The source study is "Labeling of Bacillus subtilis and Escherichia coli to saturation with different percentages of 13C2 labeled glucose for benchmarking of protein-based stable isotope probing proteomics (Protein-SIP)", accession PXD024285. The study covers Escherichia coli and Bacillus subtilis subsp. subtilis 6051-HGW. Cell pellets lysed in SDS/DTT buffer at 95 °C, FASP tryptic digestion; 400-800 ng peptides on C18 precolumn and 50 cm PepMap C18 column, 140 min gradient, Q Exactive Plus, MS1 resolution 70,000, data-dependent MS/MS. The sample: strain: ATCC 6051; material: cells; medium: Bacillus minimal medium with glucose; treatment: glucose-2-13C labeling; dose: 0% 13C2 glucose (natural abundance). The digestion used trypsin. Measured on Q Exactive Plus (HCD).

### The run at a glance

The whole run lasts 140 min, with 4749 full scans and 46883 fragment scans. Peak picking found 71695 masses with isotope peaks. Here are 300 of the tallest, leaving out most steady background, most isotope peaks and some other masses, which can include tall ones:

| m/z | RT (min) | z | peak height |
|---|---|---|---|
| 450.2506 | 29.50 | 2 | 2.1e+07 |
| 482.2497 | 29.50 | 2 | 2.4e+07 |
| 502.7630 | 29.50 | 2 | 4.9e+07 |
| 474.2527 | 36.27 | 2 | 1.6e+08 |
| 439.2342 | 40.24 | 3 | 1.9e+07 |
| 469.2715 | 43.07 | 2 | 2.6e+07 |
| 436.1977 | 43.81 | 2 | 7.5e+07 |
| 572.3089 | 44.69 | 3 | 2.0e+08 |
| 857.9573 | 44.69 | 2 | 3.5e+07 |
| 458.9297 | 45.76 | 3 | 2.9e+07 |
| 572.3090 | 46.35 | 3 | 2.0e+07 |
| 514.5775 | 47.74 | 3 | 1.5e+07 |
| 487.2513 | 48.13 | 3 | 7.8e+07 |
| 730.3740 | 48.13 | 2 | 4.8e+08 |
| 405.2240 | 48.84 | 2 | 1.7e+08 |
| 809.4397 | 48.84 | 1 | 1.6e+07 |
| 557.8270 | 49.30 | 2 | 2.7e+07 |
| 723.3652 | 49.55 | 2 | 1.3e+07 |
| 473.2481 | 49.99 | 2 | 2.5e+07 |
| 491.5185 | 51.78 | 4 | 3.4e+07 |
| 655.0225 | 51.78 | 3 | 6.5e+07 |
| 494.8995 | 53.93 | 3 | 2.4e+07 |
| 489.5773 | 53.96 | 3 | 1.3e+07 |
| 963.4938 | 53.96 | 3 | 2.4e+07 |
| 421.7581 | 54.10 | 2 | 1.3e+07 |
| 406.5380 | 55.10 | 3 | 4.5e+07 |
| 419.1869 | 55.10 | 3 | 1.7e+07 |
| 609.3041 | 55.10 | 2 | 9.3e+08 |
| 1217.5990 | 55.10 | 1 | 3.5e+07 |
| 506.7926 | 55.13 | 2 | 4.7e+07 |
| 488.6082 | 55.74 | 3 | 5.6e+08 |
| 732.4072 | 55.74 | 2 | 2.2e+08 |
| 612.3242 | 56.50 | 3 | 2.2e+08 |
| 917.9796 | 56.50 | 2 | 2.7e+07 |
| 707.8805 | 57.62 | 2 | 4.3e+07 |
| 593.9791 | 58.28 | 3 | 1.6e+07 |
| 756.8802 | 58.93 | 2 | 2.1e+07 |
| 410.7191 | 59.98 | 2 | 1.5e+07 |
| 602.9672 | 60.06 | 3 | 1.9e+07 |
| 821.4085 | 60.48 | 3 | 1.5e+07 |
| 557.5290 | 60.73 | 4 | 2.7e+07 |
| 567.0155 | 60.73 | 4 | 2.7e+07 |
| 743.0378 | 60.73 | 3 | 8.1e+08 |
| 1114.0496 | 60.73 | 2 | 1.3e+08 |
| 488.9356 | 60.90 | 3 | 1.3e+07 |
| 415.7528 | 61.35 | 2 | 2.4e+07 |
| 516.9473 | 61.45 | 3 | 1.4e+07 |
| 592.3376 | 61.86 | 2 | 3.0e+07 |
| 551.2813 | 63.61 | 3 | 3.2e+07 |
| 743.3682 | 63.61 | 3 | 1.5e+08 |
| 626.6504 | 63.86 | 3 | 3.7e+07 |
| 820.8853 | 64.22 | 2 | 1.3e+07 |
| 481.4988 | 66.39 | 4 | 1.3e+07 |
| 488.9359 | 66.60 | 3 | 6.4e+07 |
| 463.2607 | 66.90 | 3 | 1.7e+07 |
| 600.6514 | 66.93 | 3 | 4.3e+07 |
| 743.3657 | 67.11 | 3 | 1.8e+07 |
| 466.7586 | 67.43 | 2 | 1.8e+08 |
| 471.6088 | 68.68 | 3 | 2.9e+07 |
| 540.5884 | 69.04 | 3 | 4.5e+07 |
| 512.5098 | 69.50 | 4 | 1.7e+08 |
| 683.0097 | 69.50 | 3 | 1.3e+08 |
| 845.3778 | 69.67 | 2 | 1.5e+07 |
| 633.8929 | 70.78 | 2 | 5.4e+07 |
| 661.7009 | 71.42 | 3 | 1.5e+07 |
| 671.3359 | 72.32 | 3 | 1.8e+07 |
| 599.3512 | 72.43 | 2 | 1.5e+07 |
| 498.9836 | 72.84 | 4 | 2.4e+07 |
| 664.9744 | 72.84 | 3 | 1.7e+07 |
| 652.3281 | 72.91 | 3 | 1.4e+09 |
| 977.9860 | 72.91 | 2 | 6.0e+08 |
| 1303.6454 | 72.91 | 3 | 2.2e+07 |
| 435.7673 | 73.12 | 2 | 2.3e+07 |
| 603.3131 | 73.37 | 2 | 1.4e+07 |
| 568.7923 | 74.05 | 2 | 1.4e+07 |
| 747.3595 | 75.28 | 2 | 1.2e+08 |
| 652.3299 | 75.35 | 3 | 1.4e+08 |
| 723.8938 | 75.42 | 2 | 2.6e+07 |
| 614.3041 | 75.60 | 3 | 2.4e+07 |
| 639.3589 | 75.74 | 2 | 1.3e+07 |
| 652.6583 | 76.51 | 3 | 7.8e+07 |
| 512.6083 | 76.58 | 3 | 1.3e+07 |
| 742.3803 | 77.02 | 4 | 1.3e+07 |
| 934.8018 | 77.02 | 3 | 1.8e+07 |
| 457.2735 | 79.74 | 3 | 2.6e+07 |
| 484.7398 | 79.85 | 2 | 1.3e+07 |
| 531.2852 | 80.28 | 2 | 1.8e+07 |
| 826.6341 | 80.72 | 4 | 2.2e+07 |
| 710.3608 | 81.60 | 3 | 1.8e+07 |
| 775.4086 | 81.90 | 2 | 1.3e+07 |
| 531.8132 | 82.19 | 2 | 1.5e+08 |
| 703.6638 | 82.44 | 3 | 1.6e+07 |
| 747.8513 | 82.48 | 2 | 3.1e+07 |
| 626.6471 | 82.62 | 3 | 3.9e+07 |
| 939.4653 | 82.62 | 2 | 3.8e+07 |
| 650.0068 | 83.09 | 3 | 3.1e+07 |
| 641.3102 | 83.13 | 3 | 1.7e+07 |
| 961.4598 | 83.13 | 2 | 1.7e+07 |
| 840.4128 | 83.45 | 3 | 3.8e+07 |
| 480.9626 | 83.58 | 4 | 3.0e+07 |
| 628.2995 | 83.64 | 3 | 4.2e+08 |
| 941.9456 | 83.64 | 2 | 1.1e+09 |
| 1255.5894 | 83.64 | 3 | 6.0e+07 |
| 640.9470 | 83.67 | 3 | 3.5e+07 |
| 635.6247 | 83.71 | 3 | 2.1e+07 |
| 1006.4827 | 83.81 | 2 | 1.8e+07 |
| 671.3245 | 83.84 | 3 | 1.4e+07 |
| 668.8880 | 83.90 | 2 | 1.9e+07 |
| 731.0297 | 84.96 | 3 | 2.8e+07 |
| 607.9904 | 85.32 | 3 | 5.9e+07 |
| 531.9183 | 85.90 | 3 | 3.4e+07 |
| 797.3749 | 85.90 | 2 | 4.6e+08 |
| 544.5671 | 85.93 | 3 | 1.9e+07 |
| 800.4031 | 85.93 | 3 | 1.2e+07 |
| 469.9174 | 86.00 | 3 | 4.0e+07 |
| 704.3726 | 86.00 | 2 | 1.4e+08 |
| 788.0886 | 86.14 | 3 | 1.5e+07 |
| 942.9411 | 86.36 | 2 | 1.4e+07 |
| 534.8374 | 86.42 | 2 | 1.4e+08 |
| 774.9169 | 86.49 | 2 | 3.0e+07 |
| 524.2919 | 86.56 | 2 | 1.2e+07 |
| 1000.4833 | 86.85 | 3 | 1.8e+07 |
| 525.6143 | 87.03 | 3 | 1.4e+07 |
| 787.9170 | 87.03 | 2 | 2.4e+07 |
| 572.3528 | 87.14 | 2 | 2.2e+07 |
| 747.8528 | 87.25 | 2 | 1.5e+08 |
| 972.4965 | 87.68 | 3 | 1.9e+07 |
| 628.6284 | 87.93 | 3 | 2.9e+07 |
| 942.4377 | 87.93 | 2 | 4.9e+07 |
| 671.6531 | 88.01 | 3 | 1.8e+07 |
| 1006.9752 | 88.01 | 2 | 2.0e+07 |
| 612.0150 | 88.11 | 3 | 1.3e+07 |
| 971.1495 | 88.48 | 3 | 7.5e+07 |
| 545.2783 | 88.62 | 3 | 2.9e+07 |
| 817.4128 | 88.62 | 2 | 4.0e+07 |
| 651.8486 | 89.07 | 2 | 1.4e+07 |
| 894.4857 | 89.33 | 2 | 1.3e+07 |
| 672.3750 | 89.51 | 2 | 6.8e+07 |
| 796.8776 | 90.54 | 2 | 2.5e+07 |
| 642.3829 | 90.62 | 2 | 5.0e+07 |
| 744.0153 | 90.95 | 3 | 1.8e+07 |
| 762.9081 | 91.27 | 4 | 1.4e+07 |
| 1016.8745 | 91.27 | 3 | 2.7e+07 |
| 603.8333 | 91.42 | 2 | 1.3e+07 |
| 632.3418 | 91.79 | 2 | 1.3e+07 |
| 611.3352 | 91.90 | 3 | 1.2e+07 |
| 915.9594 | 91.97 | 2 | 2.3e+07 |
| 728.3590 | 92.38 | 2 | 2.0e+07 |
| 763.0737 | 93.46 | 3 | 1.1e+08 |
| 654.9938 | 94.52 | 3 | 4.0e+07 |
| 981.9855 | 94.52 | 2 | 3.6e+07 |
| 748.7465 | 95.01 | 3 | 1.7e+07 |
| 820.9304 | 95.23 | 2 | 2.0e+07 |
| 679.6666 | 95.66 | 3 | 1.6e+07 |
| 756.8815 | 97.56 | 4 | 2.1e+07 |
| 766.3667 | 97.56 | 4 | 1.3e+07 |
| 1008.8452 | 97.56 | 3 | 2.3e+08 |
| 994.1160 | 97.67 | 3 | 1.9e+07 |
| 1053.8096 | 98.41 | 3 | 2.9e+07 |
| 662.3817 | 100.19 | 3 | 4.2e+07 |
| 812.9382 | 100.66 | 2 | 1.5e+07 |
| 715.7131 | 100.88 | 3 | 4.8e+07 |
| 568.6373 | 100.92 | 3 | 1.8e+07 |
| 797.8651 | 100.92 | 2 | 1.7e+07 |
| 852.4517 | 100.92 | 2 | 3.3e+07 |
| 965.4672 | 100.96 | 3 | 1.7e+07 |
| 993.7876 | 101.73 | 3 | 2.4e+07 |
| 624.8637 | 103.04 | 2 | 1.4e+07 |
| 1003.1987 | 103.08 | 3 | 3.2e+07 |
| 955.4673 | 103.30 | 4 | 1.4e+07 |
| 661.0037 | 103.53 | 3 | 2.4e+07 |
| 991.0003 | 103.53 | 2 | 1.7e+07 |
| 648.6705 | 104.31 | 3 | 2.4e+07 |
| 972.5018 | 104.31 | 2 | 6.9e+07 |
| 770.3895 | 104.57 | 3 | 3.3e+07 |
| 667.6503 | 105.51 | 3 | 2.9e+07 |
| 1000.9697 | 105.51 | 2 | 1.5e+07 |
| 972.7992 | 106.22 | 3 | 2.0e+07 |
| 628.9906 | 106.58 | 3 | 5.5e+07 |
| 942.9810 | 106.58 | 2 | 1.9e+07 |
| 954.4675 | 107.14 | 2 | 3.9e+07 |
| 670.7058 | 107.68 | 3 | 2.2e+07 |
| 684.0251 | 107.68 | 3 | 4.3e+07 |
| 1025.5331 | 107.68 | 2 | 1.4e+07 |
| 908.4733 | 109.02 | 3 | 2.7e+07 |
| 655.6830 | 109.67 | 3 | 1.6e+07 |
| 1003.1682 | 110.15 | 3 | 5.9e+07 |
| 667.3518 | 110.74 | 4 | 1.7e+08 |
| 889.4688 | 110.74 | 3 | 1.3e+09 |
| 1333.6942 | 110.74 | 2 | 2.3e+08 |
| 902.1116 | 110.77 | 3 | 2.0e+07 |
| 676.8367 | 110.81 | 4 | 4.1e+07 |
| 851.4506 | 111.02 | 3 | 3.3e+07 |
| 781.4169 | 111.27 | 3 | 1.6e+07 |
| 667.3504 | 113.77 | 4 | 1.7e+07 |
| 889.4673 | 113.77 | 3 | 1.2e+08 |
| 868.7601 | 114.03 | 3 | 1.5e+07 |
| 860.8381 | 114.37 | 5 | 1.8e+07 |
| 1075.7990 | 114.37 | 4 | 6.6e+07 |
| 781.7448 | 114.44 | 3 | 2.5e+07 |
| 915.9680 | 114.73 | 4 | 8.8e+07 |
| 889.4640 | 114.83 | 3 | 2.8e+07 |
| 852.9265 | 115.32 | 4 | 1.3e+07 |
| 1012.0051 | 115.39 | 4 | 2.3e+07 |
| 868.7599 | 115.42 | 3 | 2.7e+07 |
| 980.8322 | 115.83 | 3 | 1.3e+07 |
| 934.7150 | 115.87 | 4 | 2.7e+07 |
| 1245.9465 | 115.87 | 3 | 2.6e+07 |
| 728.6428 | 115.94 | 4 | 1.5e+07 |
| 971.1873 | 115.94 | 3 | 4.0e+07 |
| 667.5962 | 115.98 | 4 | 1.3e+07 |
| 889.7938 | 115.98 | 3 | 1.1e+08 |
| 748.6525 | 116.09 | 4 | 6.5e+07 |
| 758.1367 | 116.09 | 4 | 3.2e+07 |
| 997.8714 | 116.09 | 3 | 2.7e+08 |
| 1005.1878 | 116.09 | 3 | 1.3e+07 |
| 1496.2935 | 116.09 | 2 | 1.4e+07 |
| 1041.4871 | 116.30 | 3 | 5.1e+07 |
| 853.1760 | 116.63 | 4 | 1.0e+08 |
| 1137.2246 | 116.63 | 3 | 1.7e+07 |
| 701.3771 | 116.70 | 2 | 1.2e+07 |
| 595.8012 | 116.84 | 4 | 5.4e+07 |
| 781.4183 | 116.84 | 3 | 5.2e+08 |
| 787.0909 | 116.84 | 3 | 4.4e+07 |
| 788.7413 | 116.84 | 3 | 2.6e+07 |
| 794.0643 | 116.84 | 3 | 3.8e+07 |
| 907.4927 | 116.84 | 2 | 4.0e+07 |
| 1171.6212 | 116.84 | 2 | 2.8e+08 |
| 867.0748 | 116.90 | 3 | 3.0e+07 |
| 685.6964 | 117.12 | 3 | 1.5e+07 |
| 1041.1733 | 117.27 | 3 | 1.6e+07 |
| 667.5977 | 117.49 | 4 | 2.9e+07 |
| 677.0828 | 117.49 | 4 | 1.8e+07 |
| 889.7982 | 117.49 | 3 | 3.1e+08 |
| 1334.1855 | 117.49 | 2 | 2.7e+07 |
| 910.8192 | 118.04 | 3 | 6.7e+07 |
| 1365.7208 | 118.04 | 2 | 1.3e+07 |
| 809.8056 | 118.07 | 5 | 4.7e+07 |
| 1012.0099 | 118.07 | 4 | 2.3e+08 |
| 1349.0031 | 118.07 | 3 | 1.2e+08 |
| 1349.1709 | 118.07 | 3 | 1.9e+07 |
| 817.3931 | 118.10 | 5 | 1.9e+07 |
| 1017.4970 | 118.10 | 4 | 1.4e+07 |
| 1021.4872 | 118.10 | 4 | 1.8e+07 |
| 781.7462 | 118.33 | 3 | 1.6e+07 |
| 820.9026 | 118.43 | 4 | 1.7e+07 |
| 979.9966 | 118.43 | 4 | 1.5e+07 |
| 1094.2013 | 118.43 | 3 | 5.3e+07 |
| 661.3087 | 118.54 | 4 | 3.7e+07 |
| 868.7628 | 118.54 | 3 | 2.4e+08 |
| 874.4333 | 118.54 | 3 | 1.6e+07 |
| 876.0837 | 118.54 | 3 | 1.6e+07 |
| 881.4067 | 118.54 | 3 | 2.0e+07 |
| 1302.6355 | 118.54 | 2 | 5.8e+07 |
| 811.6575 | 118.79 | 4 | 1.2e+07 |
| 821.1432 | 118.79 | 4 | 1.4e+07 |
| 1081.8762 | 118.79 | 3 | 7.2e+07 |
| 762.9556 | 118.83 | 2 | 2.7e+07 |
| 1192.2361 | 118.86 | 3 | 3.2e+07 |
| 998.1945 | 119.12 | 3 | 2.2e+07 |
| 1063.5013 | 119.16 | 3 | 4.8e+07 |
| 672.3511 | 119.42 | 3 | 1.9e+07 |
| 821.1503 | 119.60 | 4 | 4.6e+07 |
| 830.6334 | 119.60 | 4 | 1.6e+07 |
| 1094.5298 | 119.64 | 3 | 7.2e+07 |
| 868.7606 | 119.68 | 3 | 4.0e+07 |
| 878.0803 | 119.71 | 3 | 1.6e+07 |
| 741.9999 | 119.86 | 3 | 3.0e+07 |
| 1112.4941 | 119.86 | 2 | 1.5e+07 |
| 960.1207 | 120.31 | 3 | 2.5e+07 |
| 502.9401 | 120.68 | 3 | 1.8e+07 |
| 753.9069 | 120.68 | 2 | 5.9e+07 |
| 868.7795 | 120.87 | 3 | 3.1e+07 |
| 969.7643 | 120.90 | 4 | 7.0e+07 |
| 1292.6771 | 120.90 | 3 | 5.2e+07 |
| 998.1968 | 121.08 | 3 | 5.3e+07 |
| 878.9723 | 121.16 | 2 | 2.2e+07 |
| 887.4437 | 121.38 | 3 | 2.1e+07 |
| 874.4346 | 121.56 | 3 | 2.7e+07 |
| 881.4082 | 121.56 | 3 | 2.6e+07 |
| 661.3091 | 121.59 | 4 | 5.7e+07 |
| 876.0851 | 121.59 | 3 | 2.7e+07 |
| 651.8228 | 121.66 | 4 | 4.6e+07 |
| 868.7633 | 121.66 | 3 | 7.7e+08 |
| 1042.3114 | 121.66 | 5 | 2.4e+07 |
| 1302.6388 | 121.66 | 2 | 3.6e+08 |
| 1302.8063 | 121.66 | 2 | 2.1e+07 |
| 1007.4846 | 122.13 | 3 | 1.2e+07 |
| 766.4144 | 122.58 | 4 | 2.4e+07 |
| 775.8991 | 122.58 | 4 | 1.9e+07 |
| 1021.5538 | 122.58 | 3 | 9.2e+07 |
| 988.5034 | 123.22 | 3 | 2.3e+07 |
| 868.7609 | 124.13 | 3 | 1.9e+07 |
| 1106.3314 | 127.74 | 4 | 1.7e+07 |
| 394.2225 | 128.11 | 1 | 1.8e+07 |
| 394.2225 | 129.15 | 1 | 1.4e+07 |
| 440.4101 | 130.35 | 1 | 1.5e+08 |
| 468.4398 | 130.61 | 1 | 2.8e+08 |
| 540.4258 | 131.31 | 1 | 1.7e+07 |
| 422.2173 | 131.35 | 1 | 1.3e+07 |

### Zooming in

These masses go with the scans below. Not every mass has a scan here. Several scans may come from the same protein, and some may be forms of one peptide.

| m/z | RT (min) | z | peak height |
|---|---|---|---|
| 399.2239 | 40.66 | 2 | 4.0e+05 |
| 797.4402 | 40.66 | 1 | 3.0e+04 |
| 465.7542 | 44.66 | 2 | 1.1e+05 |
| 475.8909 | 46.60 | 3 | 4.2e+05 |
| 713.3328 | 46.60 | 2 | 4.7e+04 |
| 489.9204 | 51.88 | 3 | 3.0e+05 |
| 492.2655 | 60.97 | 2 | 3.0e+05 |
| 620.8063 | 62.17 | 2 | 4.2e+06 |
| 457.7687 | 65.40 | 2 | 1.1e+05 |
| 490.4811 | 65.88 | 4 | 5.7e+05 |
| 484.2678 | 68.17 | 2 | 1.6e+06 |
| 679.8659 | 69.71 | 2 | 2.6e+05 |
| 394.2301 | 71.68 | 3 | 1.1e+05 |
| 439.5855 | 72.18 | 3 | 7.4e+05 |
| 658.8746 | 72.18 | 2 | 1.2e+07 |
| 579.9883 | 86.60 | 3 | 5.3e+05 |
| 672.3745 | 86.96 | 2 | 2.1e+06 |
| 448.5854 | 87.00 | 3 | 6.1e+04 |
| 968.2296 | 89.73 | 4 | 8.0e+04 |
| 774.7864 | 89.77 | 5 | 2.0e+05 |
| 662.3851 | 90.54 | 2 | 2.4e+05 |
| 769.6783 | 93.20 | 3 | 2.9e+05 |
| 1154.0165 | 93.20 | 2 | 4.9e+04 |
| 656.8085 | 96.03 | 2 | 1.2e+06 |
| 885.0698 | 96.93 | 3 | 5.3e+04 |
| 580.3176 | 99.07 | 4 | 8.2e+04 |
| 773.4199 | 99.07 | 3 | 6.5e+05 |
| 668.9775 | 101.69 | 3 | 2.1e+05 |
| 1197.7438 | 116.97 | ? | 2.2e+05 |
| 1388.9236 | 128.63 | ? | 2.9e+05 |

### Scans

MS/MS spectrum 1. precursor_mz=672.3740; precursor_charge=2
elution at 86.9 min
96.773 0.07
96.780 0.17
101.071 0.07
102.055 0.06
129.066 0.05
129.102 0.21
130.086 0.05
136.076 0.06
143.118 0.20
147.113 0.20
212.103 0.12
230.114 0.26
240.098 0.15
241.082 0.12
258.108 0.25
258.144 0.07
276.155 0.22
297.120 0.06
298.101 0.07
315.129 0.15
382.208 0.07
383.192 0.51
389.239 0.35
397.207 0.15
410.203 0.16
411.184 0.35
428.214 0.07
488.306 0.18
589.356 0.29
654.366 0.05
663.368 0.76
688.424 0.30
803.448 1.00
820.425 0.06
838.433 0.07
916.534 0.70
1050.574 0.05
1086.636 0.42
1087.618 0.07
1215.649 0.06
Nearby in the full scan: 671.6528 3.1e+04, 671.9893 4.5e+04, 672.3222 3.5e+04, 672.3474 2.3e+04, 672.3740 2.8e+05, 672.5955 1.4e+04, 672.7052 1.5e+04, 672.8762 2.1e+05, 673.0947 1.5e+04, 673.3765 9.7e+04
First choice: QEGLIDVTVLEK, firm
Source protein: Heme-degrading monooxygenase HmoA (hmoA, O31534)
Fragment matches:
147.113  y1
276.155  y2
389.239  y3
488.306  y4
589.356  y5
688.424  y6
803.448  y7
916.534  y8
1086.636  y10
258.108  b2
315.129  b3
428.214  b4
129.102  y1-H2O
130.086  y1-NH3
258.144  y2-H2O
240.098  b2-H2O
241.082  b2-NH3
297.120  b3-H2O
298.101  b3-NH3
410.203  b4-H2O
411.184  b4-NH3
838.433  b8-H2O
1050.574  b10-H2O
101.071  a1
230.114  a2
663.368  precursor-H2O²⁺
102.055  Imm-E

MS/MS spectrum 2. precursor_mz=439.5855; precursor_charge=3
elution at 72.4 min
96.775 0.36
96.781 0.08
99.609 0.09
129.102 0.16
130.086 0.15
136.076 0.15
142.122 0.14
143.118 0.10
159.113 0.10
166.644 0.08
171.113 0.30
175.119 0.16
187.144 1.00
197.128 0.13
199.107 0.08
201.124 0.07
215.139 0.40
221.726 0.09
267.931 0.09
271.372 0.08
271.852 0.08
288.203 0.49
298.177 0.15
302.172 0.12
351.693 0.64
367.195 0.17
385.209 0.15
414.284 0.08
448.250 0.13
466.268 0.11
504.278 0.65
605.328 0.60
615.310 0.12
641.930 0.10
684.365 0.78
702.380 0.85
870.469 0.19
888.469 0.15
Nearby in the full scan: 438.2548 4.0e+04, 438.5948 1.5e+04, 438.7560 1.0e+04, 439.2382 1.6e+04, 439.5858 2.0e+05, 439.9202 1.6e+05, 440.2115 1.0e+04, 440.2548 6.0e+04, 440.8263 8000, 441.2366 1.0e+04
First choice: ITTISVPTSELR, firm
Source protein: Amidase enhancer (lytB, Q02113)
Fragment matches:
175.119  y1
288.203  y2
504.278  y4
605.328  y5
702.380  y6
351.693  y6²⁺
215.139  b2
684.365  y6-H2O
870.469  y8-H2O
197.128  b2-H2O
298.177  b3-H2O
187.144  a2
171.113  PT-CO internal
199.107  PT internal
201.124  IS internal
302.172  TIS internal
385.209  SVPT internal

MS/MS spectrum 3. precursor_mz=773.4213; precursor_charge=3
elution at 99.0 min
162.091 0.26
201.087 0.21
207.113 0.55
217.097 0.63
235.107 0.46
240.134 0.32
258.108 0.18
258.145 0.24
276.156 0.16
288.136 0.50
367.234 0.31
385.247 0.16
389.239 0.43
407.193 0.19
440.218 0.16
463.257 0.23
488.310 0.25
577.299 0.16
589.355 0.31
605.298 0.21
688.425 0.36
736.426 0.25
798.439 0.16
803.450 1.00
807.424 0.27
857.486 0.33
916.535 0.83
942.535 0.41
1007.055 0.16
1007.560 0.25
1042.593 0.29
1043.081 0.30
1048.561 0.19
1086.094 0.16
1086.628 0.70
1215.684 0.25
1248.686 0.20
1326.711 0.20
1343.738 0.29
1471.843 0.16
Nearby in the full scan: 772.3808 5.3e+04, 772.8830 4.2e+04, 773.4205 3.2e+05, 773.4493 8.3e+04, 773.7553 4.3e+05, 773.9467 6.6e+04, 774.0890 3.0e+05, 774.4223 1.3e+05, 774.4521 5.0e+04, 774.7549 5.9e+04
Relative to scan 1, the neutral mass is about 974.51 Da heavier. Recurring here: scan 1's y2, y3, y4, y5, y6, y7, y8 and y10.
First choice: FSAEGIIEKQEGLIDVTVLEK, firm
Source protein: Heme-degrading monooxygenase HmoA (hmoA, O31534)
Fragment matches:
276.156  y2
389.239  y3
488.310  y4
589.355  y5
688.425  y6
803.450  y7
916.535  y8
1086.628  y10
1215.684  y11
1343.738  y12
1471.843  y13
736.426  y13²⁺
857.486  y15²⁺
942.535  y17²⁺
1007.055  y18²⁺
1086.094  y20²⁺
235.107  b2
605.298  b6
258.145  y2-H2O
1326.711  y12-NH3
217.097  b2-H2O
288.136  b3-H2O
207.113  a2
577.299  a6
201.087  AE internal
258.108  QE internal
1007.560  y18²⁺+i

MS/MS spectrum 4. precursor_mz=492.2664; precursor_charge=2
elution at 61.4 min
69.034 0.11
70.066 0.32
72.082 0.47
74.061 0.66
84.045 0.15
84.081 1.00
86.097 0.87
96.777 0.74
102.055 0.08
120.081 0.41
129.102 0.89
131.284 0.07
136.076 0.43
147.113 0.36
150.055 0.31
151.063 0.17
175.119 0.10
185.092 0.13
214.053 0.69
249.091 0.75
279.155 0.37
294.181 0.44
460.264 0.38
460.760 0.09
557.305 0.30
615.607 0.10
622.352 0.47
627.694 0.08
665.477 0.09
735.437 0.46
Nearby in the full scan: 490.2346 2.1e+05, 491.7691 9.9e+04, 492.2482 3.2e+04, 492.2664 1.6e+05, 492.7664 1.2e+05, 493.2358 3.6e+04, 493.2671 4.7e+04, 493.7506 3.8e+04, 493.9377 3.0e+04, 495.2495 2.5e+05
First choice: TM[Oxidation]IGATVFK, firm
Source protein: Amidase enhancer (lytB, Q02113)
Fragment matches:
147.113  y1
294.181  y2
622.352  y6
735.437  y7
249.091  b2
129.102  y1-H2O
185.092  b2-CH4SO
74.061  a1
460.264  precursor-CH4SO²⁺
72.082  Imm-V
84.081  Imm-K-NH3
86.097  Imm-L/I
120.081  Imm-F

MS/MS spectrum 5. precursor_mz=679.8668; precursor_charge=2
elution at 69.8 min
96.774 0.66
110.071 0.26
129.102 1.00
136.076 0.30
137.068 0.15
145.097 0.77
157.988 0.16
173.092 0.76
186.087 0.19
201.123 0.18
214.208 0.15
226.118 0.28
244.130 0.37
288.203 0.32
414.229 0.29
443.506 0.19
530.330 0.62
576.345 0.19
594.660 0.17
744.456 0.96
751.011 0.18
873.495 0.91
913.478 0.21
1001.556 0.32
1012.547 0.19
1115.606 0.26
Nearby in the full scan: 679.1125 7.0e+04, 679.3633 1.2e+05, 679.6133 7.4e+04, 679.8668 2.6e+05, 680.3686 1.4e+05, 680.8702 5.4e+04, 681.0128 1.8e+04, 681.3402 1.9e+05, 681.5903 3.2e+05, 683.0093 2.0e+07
First choice: TAANQETILELR, firm
Source protein: Oligopeptide transport ATP-binding protein AppF (appF, P42065)
Fragment matches:
288.203  y2
530.330  y4
744.456  y6
1001.556  y8
1115.606  y9
173.092  b2
244.130  b3
226.118  b3-H2O
145.097  a2
186.087  AN internal

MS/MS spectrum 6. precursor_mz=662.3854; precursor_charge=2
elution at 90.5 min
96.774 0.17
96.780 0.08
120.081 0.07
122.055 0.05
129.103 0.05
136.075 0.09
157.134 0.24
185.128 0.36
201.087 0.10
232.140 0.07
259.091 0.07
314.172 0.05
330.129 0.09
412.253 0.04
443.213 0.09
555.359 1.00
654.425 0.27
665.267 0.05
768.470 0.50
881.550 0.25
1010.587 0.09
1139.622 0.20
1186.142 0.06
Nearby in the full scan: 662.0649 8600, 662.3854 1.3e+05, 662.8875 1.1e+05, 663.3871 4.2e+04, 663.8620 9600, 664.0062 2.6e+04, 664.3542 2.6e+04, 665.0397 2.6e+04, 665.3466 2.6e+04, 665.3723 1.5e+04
First choice: LAEELNVPLLGR, firm
Source protein: Iron-sulfur cluster carrier protein (salA, P50863)
Fragment matches:
232.140  y2
555.359  y5
654.425  y6
768.470  y7
881.550  y8
1010.587  y9
1139.622  y10
185.128  b2
314.172  b3
443.213  b4
157.134  a2
201.087  AE internal
259.091  EE internal
330.129  AEE internal

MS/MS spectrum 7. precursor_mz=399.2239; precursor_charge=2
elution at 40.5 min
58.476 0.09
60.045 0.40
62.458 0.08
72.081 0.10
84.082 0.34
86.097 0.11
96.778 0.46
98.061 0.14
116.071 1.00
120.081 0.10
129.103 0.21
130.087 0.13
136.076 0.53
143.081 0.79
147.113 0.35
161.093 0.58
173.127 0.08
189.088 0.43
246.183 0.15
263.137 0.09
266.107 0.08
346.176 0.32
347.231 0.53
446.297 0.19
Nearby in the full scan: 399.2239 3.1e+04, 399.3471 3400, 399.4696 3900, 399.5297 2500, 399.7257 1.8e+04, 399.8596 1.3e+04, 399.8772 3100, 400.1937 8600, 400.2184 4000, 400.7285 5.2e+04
First choice: STYVTVK, firm
Source protein: Amidase enhancer (lytB, Q02113)
Fragment matches:
147.113  y1
246.183  y2
347.231  y3
446.297  y4
189.088  b2
129.103  y1-H2O
130.087  y1-NH3
60.045  a1
161.093  a2
263.137  YV internal
72.081  Imm-V
84.082  Imm-K-NH3
136.076  Imm-Y

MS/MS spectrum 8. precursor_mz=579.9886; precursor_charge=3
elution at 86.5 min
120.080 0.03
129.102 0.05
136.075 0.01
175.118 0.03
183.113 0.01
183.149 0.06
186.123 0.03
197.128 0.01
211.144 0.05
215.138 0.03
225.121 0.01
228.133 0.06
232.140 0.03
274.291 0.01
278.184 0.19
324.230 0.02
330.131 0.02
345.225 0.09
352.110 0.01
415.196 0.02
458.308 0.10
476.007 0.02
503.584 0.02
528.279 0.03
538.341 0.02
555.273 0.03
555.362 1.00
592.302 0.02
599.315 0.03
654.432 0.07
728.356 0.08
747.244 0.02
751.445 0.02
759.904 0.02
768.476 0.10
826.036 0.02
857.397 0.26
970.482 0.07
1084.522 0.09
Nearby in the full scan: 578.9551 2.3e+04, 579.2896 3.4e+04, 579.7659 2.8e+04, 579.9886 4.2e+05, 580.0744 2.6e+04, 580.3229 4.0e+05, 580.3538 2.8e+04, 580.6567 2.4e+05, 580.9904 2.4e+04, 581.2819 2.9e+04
Compared with scan 6, this peptide measures about 414.19 Da heavier. Shared peaks include that scan's y2, y5, y6 and y7. Moved by the same mass: that scan's b2 to 599.315 (b7 here), b3 to 728.356 (b8 here), b4 to 857.397 (b9 here).
First choice: GGGDKLAEELNVPLLGR, firm
Source protein: Iron-sulfur cluster carrier protein (salA, P50863)
Fragment matches:
175.118  y1
232.140  y2
345.225  y3
458.308  y4
555.362  y5
278.184  y5²⁺
654.432  y6
768.476  y7
415.196  b5
528.279  b6
599.315  b7
728.356  b8
857.397  b9
970.482  b10
1084.522  b11
592.302  b12²⁺
538.341  y5-NH3
751.445  y7-NH3
183.149  PL-CO internal
197.128  VP internal
211.144  PL internal
228.133  LN internal
324.230  PLL internal
330.131  AEE internal

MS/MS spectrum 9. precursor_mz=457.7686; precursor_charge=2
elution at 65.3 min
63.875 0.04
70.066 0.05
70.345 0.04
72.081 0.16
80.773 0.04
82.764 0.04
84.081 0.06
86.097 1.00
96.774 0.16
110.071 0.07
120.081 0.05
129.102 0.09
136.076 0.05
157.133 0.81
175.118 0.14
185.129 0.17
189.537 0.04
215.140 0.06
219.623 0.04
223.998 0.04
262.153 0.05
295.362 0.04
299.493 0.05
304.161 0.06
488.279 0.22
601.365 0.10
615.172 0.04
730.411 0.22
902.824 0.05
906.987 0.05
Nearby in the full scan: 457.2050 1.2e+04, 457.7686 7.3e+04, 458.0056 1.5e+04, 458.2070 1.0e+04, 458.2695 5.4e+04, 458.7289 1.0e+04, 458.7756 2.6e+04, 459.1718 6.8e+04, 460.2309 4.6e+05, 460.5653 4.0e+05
First choice: AIEIALER, firm
Source protein: Spermidine/spermine N(1)-acetyltransferase (paiA, P21340)
Fragment matches:
175.118  y1
304.161  y2
488.279  y4
601.365  y5
730.411  y6
185.129  b2
157.133  a2
86.097  Imm-L/I

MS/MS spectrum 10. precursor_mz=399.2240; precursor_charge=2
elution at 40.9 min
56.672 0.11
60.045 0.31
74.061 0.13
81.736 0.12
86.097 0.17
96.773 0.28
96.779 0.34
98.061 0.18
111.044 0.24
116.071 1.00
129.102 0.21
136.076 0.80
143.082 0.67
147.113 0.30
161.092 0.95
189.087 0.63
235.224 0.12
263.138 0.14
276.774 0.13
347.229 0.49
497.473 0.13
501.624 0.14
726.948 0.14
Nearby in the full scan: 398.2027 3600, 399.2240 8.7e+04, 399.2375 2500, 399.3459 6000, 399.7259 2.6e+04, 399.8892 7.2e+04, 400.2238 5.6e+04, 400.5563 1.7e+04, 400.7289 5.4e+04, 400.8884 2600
The same precursor as scan 7 and at about the same time. The peaks in common include scan 7's b2, y1 and y3.
First choice: STYVTVK, fair
Source protein: Amidase enhancer (lytB, Q02113), if the peptide is right
Fragment matches:
147.113  y1
347.229  y3
189.087  b2
129.102  y1-H2O
60.045  a1
161.092  a2
263.138  YV internal
74.061  Imm-T
136.076  Imm-Y

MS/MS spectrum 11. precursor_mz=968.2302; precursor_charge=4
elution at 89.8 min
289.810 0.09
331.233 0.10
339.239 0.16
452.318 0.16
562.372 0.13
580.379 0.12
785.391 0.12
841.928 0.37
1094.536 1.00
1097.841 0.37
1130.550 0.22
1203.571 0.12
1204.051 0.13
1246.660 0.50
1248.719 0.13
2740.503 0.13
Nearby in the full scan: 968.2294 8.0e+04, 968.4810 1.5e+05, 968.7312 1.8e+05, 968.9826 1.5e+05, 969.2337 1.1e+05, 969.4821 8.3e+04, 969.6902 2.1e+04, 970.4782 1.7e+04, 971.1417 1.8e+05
First choice: IPLKQPDWDKDQFAPSVYDENHPIGEIYQDIAK, tentative
Source protein: Iron-sulfur cluster carrier protein (salA, P50863), if the peptide is right
Fragment matches:
331.233  y3
1246.660  y11
1094.536  y19²⁺
1203.571  y21²⁺
452.318  b4
580.379  b5
841.928  b14²⁺
562.372  b5-H2O
339.239  PLK internal

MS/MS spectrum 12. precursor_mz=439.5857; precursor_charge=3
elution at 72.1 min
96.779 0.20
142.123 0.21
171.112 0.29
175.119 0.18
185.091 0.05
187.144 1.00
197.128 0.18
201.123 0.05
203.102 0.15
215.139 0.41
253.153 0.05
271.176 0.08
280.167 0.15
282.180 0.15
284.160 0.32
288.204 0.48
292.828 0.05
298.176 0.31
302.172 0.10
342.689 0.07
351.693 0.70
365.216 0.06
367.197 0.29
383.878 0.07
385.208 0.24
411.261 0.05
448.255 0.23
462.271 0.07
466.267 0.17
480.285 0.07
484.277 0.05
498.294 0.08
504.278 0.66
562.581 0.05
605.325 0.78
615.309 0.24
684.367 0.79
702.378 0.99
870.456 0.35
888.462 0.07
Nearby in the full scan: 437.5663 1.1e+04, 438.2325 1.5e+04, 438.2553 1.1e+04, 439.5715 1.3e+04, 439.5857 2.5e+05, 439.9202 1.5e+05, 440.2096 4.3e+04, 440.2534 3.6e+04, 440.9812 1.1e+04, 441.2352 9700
The same precursor as scan 2 and at about the same time. The peaks in common include that scan's b2, y1, y2, y4, y5, y6 and y6²⁺.
First choice: ITTISVPTSELR, firm
Source protein: Amidase enhancer (lytB, Q02113)
Fragment matches:
175.119  y1
288.204  y2
504.278  y4
605.325  y5
702.378  y6
351.693  y6²⁺
215.139  b2
271.176  y2-NH3
684.367  y6-H2O
342.689  y6-H2O²⁺
197.128  b2-H2O
298.176  b3-H2O
411.261  b4-H2O
498.294  b5-H2O
187.144  a2
185.091  TT-H2O internal
201.123  IS internal
203.102  TT internal
284.160  SVP internal
302.172  TIS internal
385.208  SVPT internal

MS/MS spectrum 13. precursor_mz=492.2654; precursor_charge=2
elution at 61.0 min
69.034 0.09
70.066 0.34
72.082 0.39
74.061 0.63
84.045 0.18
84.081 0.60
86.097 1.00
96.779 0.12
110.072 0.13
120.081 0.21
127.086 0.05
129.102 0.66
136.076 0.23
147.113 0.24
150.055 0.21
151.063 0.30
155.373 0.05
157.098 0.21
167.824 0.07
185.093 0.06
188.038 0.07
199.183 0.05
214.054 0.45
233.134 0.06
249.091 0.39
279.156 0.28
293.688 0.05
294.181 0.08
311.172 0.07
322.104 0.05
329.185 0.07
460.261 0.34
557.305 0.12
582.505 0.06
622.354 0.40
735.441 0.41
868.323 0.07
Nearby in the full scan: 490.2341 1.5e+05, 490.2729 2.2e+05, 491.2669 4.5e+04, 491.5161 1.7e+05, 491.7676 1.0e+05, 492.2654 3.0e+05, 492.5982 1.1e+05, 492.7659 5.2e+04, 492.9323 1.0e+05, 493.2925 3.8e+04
The same precursor as scan 4 and at about the same time. The peaks in common include scan 4's b2, y1, y2, y6 and y7.
First choice: TM[Oxidation]IGATVFK, firm
Source protein: Amidase enhancer (lytB, Q02113)
Fragment matches:
147.113  y1
294.181  y2
622.354  y6
735.441  y7
249.091  b2
129.102  y1-H2O
185.093  b2-CH4SO
74.061  a1
329.185  GATV internal
72.082  Imm-V
84.081  Imm-K-NH3
86.097  Imm-L/I
120.081  Imm-F

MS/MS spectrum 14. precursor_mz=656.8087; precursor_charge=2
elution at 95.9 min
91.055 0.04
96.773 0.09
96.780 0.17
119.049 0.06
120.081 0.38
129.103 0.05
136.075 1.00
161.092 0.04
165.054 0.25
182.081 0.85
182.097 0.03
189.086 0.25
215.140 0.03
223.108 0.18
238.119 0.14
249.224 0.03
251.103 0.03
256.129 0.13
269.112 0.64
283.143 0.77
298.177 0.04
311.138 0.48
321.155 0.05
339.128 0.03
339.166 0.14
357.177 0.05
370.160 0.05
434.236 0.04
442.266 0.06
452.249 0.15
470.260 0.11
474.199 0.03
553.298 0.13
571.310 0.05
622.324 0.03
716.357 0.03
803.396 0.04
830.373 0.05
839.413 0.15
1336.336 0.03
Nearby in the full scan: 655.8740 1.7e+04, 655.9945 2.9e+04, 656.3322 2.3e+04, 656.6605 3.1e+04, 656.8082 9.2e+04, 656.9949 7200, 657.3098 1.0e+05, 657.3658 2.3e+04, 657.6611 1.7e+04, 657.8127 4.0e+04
First choice: FYYPGTTLTSY, firm
Source protein: Amidase enhancer (lytB, Q02113)
Fragment matches:
182.081  y1
269.112  y2
370.160  y3
839.413  y8
311.138  b2
474.199  b3
830.373  b7
251.103  y2-H2O
283.143  a2
161.092  TS-CO internal
189.086  TS internal
215.140  TL internal
238.119  PGT-H2O internal
256.129  PGT internal
357.177  PGTT internal
470.260  PGTTL internal
571.310  PGTTLT internal
120.081  Imm-F
136.075  Imm-Y

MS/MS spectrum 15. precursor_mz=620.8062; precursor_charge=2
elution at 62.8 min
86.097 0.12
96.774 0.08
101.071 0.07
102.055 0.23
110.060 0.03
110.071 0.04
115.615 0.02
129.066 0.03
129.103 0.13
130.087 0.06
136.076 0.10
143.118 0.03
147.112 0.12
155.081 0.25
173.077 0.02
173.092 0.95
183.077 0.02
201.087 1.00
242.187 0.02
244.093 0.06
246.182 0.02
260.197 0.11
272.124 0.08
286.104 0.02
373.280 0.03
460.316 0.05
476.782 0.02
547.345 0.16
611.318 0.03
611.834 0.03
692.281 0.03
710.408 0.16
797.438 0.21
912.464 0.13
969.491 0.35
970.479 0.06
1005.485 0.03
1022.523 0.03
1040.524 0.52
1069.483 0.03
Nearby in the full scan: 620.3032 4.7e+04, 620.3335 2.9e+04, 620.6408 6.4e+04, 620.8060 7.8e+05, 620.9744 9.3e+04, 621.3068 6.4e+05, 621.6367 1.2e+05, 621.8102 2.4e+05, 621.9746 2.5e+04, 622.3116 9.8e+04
First choice: AEAGDSYSSILK, firm
Source protein: Amidase enhancer (lytB, Q02113)
Fragment matches:
147.112  y1
260.197  y2
373.280  y3
460.316  y4
547.345  y5
710.408  y6
797.438  y7
912.464  y8
969.491  y9
1040.524  y10
201.087  b2
272.124  b3
129.103  y1-H2O
130.087  y1-NH3
242.187  y2-H2O
1022.523  y10-H2O
183.077  b2-H2O
173.092  a2
101.071  AG-CO internal
129.066  AG internal
244.093  AGD internal
86.097  Imm-L/I
102.055  Imm-E
136.076  Imm-Y

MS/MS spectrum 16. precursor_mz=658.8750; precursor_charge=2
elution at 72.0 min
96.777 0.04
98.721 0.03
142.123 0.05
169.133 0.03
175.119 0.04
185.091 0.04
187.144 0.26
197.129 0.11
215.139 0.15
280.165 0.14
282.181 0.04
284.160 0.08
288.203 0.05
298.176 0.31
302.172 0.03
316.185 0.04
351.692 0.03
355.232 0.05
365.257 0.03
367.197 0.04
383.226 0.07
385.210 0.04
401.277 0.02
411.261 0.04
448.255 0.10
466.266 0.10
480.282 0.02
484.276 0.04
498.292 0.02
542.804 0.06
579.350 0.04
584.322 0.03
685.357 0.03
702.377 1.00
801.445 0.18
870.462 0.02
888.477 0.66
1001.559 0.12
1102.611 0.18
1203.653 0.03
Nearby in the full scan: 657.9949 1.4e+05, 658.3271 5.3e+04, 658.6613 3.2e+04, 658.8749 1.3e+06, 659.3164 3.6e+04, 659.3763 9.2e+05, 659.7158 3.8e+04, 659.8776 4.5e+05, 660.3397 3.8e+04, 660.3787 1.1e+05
The same neutral mass as scan 12, at another charge and at about the same time. Recurring here: scan 12's b2, y1, y2, y6 and y6²⁺.
First choice: ITTISVPTSELR, firm
Source protein: Amidase enhancer (lytB, Q02113)
Fragment matches:
175.119  y1
288.203  y2
702.377  y6
351.692  y6²⁺
801.445  y7
888.477  y8
1001.559  y9
1102.611  y10
1203.653  y11
215.139  b2
316.185  b3
685.357  y6-NH3
870.462  y8-H2O
542.804  y10-H2O²⁺
197.129  b2-H2O
298.176  b3-H2O
411.261  b4-H2O
498.292  b5-H2O
187.144  a2
284.160  SVP internal
302.172  TIS internal
385.210  SVPT internal

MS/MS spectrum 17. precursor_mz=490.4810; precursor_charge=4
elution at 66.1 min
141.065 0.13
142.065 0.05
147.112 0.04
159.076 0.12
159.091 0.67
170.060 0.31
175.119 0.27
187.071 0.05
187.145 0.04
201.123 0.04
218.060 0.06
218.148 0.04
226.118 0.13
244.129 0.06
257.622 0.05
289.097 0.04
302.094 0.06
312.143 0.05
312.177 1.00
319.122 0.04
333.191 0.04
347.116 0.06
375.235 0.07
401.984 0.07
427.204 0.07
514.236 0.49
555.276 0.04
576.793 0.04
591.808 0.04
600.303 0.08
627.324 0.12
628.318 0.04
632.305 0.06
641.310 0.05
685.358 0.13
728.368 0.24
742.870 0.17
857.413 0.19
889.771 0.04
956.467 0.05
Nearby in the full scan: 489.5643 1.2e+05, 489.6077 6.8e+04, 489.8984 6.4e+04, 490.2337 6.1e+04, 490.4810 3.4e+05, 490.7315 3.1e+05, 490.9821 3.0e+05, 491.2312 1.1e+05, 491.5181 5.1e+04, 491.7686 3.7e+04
First choice: no peptide assigned

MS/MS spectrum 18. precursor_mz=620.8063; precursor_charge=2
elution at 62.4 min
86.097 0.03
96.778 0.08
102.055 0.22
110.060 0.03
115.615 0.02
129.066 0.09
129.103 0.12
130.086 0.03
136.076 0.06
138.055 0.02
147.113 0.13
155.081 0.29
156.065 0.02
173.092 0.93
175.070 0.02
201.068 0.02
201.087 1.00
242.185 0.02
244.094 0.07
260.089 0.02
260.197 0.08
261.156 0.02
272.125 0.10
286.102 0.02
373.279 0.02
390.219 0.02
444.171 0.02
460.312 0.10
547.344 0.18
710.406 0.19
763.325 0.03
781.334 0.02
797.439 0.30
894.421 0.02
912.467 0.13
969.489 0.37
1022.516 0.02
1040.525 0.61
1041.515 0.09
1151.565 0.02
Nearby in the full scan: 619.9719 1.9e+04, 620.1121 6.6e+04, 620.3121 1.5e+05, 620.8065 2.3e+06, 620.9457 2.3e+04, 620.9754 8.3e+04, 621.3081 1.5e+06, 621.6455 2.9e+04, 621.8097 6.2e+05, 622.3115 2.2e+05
The same precursor as scan 15 and at about the same time. Recurring here: that scan's y3, y4, y5, y6, y7, y8, y9 and y10.
First choice: AEAGDSYSSILK, firm
Source protein: Amidase enhancer (lytB, Q02113)
Fragment matches:
147.113  y1
260.197  y2
373.279  y3
460.312  y4
547.344  y5
710.406  y6
797.439  y7
912.467  y8
969.489  y9
1040.525  y10
201.087  b2
272.125  b3
444.171  b5
129.103  y1-H2O
130.086  y1-NH3
242.185  y2-H2O
390.219  y7-H2O²⁺
1022.516  y10-H2O
1151.565  y11-H2O
173.092  a2
129.066  AG internal
175.070  SS internal
244.094  AGD internal
260.089  GDS internal
86.097  Imm-L/I
102.055  Imm-E
136.076  Imm-Y

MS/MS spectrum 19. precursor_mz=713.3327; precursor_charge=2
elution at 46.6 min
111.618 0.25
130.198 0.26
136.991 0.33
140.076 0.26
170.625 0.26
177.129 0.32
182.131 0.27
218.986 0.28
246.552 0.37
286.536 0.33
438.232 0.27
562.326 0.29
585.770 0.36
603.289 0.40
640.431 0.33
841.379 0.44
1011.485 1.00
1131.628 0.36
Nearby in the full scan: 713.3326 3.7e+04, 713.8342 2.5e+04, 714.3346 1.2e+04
First choice: GYGHGIGMSQYGAK, good
Source protein: Amidase enhancer (lytB, Q02113)
Fragment matches:
438.232  y4
841.379  y8
1011.485  y10
603.289  y12²⁺

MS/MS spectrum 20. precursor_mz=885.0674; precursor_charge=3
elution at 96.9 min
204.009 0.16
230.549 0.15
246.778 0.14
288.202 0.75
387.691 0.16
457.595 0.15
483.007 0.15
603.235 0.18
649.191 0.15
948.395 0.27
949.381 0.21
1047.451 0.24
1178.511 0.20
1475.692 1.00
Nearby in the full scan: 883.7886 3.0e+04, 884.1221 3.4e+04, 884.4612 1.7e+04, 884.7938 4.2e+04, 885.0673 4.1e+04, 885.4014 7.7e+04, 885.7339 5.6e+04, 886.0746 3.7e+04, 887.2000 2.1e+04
First choice: HTSFVSC[Carbamidomethyl]EVMPEFNDEIDIDIR, tentative
Source protein: Peptide chain release factor 2 (prfB, P28367), if the peptide is right
Fragment matches:
288.202  y2
1475.692  y12
948.395  b8
1047.451  b9
1178.511  b10
603.235  PEFND internal

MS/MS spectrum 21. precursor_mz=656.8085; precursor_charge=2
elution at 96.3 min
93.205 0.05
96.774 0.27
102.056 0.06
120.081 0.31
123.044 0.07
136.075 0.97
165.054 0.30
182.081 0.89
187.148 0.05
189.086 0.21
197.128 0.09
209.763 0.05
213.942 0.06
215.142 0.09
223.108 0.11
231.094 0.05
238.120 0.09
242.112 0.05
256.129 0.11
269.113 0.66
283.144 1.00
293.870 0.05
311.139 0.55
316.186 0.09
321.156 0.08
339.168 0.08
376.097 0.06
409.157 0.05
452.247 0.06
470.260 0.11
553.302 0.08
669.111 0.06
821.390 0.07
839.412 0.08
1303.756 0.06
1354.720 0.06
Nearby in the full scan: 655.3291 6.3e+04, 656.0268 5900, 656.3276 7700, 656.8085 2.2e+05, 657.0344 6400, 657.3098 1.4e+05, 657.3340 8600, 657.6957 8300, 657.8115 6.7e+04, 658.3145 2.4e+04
Same precursor as scan 14 and at about the same time. Recurring here: that scan's b2, y1, y2 and y8.
First choice: FYYPGTTLTSY, good
Source protein: Amidase enhancer (lytB, Q02113)
Fragment matches:
182.081  y1
269.113  y2
839.412  y8
311.139  b2
821.390  y8-H2O
283.144  a2
189.086  TS internal
238.120  PGT-H2O internal
256.129  PGT internal
316.186  TTL internal
470.260  PGTTL internal
120.081  Imm-F
136.075  Imm-Y

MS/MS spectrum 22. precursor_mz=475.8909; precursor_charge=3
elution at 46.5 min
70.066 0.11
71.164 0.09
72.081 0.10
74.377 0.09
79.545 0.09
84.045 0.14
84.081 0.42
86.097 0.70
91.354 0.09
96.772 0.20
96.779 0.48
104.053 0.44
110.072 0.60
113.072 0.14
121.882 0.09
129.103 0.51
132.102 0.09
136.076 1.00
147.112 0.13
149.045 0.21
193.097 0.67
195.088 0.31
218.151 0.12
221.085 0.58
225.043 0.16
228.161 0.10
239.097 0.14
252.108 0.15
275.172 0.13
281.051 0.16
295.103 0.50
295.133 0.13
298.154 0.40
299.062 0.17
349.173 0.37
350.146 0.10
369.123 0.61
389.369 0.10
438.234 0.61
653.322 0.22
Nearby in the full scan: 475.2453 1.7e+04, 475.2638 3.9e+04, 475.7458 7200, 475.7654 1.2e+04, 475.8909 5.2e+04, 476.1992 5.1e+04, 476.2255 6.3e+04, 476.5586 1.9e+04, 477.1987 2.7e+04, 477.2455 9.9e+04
First choice: GYGHGIGMSQYGAK, good
Source protein: Amidase enhancer (lytB, Q02113)
Fragment matches:
147.112  y1
218.151  y2
275.172  y3
438.234  y4
653.322  y6
129.103  y1-H2O
193.097  a2
195.088  GH internal
252.108  GHG internal
84.045  Imm-Q-NH3
84.081  Imm-K-NH3
86.097  Imm-L/I
104.053  Imm-M
110.072  Imm-H
136.076  Imm-Y

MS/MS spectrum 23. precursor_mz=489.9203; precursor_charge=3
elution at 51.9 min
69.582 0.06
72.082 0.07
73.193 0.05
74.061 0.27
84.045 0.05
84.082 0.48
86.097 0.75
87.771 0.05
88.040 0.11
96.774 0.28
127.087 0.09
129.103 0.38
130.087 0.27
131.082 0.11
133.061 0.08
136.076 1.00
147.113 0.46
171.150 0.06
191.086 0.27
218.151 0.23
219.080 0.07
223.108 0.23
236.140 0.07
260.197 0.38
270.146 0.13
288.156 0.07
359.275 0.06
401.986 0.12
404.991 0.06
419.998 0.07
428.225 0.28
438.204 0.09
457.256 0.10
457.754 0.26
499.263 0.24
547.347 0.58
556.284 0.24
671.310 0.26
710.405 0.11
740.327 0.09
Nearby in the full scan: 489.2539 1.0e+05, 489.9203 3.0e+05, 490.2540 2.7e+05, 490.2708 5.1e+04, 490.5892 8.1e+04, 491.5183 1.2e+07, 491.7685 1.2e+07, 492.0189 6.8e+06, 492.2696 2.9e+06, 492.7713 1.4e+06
Against scan 18, the neutral mass is about 227.14 Da heavier. Recurring here: scan 18's y1, y2, y5 and y6. Shifted by that mass: that scan's b2 to 428.225 (b4 here), b3 to 499.263 (b5 here), b5 to 671.310 (b7 here).
First choice: ARAEAGDSYSSILK, firm
Source protein: Amidase enhancer (lytB, Q02113)
Fragment matches:
147.113  y1
74.061  y1²⁺
260.197  y2
547.347  y5
710.405  y6
428.225  b4
499.263  b5
556.284  b6
671.310  b7
129.103  y1-H2O
130.087  y1-NH3
740.327  b8-H2O
270.146  SSI-H2O internal
288.156  SSI internal
84.045  Imm-E-H2O
84.082  Imm-K-NH3
86.097  Imm-L/I
88.040  Imm-D
136.076  Imm-Y

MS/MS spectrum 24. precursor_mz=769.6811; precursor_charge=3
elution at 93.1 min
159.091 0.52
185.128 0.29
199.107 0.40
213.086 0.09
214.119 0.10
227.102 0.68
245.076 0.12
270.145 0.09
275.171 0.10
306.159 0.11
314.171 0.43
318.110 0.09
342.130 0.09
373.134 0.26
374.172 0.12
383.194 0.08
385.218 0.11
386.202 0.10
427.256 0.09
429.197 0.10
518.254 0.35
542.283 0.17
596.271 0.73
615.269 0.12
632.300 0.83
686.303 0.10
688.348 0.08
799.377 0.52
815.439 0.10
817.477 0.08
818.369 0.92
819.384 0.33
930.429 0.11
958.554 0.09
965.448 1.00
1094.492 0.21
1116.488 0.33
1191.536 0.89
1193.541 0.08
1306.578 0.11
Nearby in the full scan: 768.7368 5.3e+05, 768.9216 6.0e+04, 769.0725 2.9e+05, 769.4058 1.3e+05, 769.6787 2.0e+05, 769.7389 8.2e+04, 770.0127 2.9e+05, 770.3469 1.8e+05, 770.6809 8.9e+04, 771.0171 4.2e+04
First choice: IAELDEQMADPEFWNDQQK, firm
Source protein: Peptide chain release factor 2 (prfB, P28367)
Fragment matches:
275.171  y2
518.254  y4
632.300  y5
818.369  y6
965.448  y7
1094.492  y8
1191.536  y9
596.271  y9²⁺
1306.578  y10
185.128  b2
314.171  b3
427.256  b4
542.283  b5
799.377  b7
930.429  b8
1116.488  b10
385.218  y3-H2O
386.202  y3-NH3
615.269  y5-NH3
199.107  PE-CO internal
213.086  DP internal
227.102  PE internal
245.076  DE internal
318.110  MAD internal
342.130  DPE internal
373.134  DEQ internal
374.172  PEF internal
429.197  AELD internal
159.091  Imm-W

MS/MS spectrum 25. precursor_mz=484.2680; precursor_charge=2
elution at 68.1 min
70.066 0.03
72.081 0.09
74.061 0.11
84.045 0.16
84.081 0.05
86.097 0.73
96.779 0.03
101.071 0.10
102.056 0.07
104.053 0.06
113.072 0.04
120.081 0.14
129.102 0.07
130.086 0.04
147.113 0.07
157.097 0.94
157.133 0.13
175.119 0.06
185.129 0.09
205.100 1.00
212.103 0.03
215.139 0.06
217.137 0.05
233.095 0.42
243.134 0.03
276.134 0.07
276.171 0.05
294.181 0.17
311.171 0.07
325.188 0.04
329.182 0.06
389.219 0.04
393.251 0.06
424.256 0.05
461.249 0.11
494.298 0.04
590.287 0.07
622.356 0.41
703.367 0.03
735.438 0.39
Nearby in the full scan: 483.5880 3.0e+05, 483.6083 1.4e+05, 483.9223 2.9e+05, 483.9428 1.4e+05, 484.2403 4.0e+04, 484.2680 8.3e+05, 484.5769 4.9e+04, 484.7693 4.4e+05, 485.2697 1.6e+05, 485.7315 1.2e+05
Compared with scan 13, the neutral mass is about 15.99 Da lighter. The peaks in common include scan 13's y1, y2, y6 and y7. Moved by the same mass: that scan's b2 to 233.095.
First choice: TMIGATVFK, firm
Source protein: Amidase enhancer (lytB, Q02113)
Fragment matches:
147.113  y1
294.181  y2
393.251  y3
494.298  y4
622.356  y6
735.438  y7
233.095  b2
129.102  y1-H2O
130.086  y1-NH3
276.171  y2-H2O
74.061  a1
205.100  a2
329.182  GATV internal
72.081  Imm-V
84.081  Imm-K-NH3
86.097  Imm-L/I
104.053  Imm-M
120.081  Imm-F

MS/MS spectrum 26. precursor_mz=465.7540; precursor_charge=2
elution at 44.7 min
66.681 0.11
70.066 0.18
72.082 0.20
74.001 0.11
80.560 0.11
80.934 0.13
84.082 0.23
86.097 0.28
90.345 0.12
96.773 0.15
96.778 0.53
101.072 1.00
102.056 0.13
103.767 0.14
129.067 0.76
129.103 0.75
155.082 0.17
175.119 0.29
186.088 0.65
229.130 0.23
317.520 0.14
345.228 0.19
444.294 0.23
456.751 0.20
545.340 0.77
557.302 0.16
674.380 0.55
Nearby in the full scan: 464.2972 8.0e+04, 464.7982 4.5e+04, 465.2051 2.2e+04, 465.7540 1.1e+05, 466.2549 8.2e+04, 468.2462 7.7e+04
First choice: GAGAETVGLR, firm
Source protein: Iron-sulfur cluster carrier protein (salA, P50863)
Fragment matches:
175.119  y1
345.228  y3
444.294  y4
545.340  y5
674.380  y6
129.067  b2
186.088  b3
101.072  a2
456.751  precursor-H2O²⁺
72.082  Imm-V
86.097  Imm-L/I
102.056  Imm-E

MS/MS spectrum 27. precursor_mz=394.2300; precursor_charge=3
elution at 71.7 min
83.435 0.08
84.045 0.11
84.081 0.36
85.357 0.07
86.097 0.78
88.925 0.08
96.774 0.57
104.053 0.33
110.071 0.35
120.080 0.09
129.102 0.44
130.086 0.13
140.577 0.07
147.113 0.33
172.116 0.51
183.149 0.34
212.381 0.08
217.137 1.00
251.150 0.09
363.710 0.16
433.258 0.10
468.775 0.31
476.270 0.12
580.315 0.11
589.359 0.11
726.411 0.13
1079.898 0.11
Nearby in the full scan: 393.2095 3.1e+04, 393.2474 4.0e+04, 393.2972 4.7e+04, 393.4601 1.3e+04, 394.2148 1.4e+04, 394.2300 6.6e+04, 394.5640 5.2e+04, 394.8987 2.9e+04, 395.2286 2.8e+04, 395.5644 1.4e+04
First choice: MLPLHISLEK, firm
Source protein: Precorrin-2 dehydrogenase (sirC, O34813)
Fragment matches:
147.113  y1
476.270  y4
589.359  y5
726.411  y6
363.710  y6²⁺
468.775  y8²⁺
129.102  y1-H2O
130.086  y1-NH3
217.137  a2
251.150  LH internal
84.045  Imm-E-H2O
84.081  Imm-K-NH3
86.097  Imm-L/I
104.053  Imm-M
110.071  Imm-H

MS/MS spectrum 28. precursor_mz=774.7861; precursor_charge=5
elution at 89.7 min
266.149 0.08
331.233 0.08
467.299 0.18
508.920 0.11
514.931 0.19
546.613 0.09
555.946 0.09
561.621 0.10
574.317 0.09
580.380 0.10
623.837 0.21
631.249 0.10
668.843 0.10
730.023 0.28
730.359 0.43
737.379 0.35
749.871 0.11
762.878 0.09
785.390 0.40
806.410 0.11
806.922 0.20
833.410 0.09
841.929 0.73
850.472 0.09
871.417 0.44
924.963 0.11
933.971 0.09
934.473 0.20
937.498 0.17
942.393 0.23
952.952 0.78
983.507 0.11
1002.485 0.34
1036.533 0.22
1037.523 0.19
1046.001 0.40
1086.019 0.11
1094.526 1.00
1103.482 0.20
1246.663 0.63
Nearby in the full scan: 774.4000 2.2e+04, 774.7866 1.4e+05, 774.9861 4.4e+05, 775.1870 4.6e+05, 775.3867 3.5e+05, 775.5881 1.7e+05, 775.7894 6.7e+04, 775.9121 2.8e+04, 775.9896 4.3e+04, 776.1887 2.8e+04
First choice: IPLKQPDWDKDQFAPSVYDENHPIGEIYQDIAK, good
Source protein: Iron-sulfur cluster carrier protein (salA, P50863)
Fragment matches:
331.233  y3
574.317  y5
737.379  y6
850.472  y7
1036.533  y9
1246.663  y11
623.837  y11²⁺
871.417  y15²⁺
952.952  y16²⁺
1002.485  y17²⁺
1046.001  y18²⁺
1094.526  y19²⁺
730.023  y19³⁺
580.380  b5
668.843  b11²⁺
806.410  b13²⁺
841.929  b14²⁺
561.621  b14³⁺
933.971  b16²⁺
983.507  b17²⁺
1086.019  y19-NH3²⁺
833.410  b14-NH3²⁺
924.963  b16-H2O²⁺
467.299  PLKQ internal
730.359  y19³⁺+i

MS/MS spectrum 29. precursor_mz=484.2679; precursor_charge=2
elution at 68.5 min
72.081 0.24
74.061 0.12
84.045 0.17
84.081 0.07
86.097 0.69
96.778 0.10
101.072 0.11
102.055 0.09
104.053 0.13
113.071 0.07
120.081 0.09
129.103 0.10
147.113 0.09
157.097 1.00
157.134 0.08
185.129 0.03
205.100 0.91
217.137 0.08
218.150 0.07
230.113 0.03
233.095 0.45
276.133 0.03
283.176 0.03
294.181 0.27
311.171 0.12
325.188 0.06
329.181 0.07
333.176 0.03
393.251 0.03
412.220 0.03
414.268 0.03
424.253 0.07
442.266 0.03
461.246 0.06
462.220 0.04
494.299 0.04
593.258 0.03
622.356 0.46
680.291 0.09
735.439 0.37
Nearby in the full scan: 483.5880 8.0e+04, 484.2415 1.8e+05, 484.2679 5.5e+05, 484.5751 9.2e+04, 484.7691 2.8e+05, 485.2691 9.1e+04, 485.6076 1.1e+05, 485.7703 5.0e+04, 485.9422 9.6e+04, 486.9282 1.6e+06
The same precursor as scan 25 and at about the same time. Recurring here: that scan's b2, y1, y2, y3, y4, y6 and y7.
First choice: TMIGATVFK, firm
Source protein: Amidase enhancer (lytB, Q02113)
Fragment matches:
147.113  y1
294.181  y2
393.251  y3
494.299  y4
622.356  y6
735.439  y7
233.095  b2
129.103  y1-H2O
74.061  a1
205.100  a2
230.113  GAT internal
329.181  GATV internal
72.081  Imm-V
84.081  Imm-K-NH3
86.097  Imm-L/I
104.053  Imm-M
120.081  Imm-F

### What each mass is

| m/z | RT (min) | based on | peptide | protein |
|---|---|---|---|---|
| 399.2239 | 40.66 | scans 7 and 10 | STYVTVK | lytB |
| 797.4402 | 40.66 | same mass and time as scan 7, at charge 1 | STYVTVK | lytB |
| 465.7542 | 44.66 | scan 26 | GAGAETVGLR | salA |
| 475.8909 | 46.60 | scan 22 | GYGHGIGMSQYGAK | lytB |
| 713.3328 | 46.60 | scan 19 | GYGHGIGMSQYGAK | lytB |
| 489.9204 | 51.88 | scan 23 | ARAEAGDSYSSILK | lytB |
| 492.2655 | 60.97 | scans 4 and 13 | TM[Oxidation]IGATVFK | lytB |
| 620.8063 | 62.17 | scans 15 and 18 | AEAGDSYSSILK | lytB |
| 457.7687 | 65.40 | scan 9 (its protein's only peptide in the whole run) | AIEIALER | paiA (rests on one peptide) |
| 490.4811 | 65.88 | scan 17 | unassigned | - |
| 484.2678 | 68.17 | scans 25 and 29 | TMIGATVFK | lytB |
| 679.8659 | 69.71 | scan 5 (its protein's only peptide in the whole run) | TAANQETILELR | appF (rests on one peptide) |
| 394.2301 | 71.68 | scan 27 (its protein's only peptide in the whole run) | MLPLHISLEK | sirC (rests on one peptide) |
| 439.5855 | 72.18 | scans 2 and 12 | ITTISVPTSELR | lytB |
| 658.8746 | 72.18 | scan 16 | ITTISVPTSELR | lytB |
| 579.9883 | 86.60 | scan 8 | GGGDKLAEELNVPLLGR | salA |
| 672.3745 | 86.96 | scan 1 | QEGLIDVTVLEK | hmoA |
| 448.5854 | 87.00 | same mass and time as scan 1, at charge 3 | QEGLIDVTVLEK | hmoA |
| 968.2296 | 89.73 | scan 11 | IPLKQPDWDKDQFAPSVYDENHPIGEIYQDIAK (uncertain) | salA, if the peptide is right |
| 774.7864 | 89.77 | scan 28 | IPLKQPDWDKDQFAPSVYDENHPIGEIYQDIAK | salA |
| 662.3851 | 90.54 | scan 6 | LAEELNVPLLGR | salA |
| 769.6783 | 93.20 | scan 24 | IAELDEQMADPEFWNDQQK | prfB |
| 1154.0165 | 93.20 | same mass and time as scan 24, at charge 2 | IAELDEQMADPEFWNDQQK | prfB |
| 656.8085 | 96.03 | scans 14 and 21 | FYYPGTTLTSY | lytB |
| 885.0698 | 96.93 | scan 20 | HTSFVSC[Carbamidomethyl]EVMPEFNDEIDIDIR (uncertain) | prfB, if the peptide is right |
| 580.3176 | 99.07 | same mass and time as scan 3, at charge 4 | FSAEGIIEKQEGLIDVTVLEK | hmoA |
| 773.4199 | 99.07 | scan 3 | FSAEGIIEKQEGLIDVTVLEK | hmoA |
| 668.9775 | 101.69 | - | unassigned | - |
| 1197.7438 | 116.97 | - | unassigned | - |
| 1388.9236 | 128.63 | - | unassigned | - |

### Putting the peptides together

- Scans 1 and 3: 2 peptides of Heme-degrading monooxygenase HmoA (hmoA, O31534). These scans cover residues 22-42 of its 108 residues.
- Scans 2, 4, 7, 12, 13, 14, 15, 16, 18, 19, 21, 22, 23, 25 and 29: 7 peptides of Amidase enhancer (lytB, Q02113). These scans cover residues 628-655 and 667-705 of its 705 residues. Scan 10 may belong here too.
- Scans 6, 8, 26 and 28: 4 peptides of Iron-sulfur cluster carrier protein (salA, P50863). These scans cover residues 68-77 and 293-342 of its 352 residues. Scan 11 may belong here too.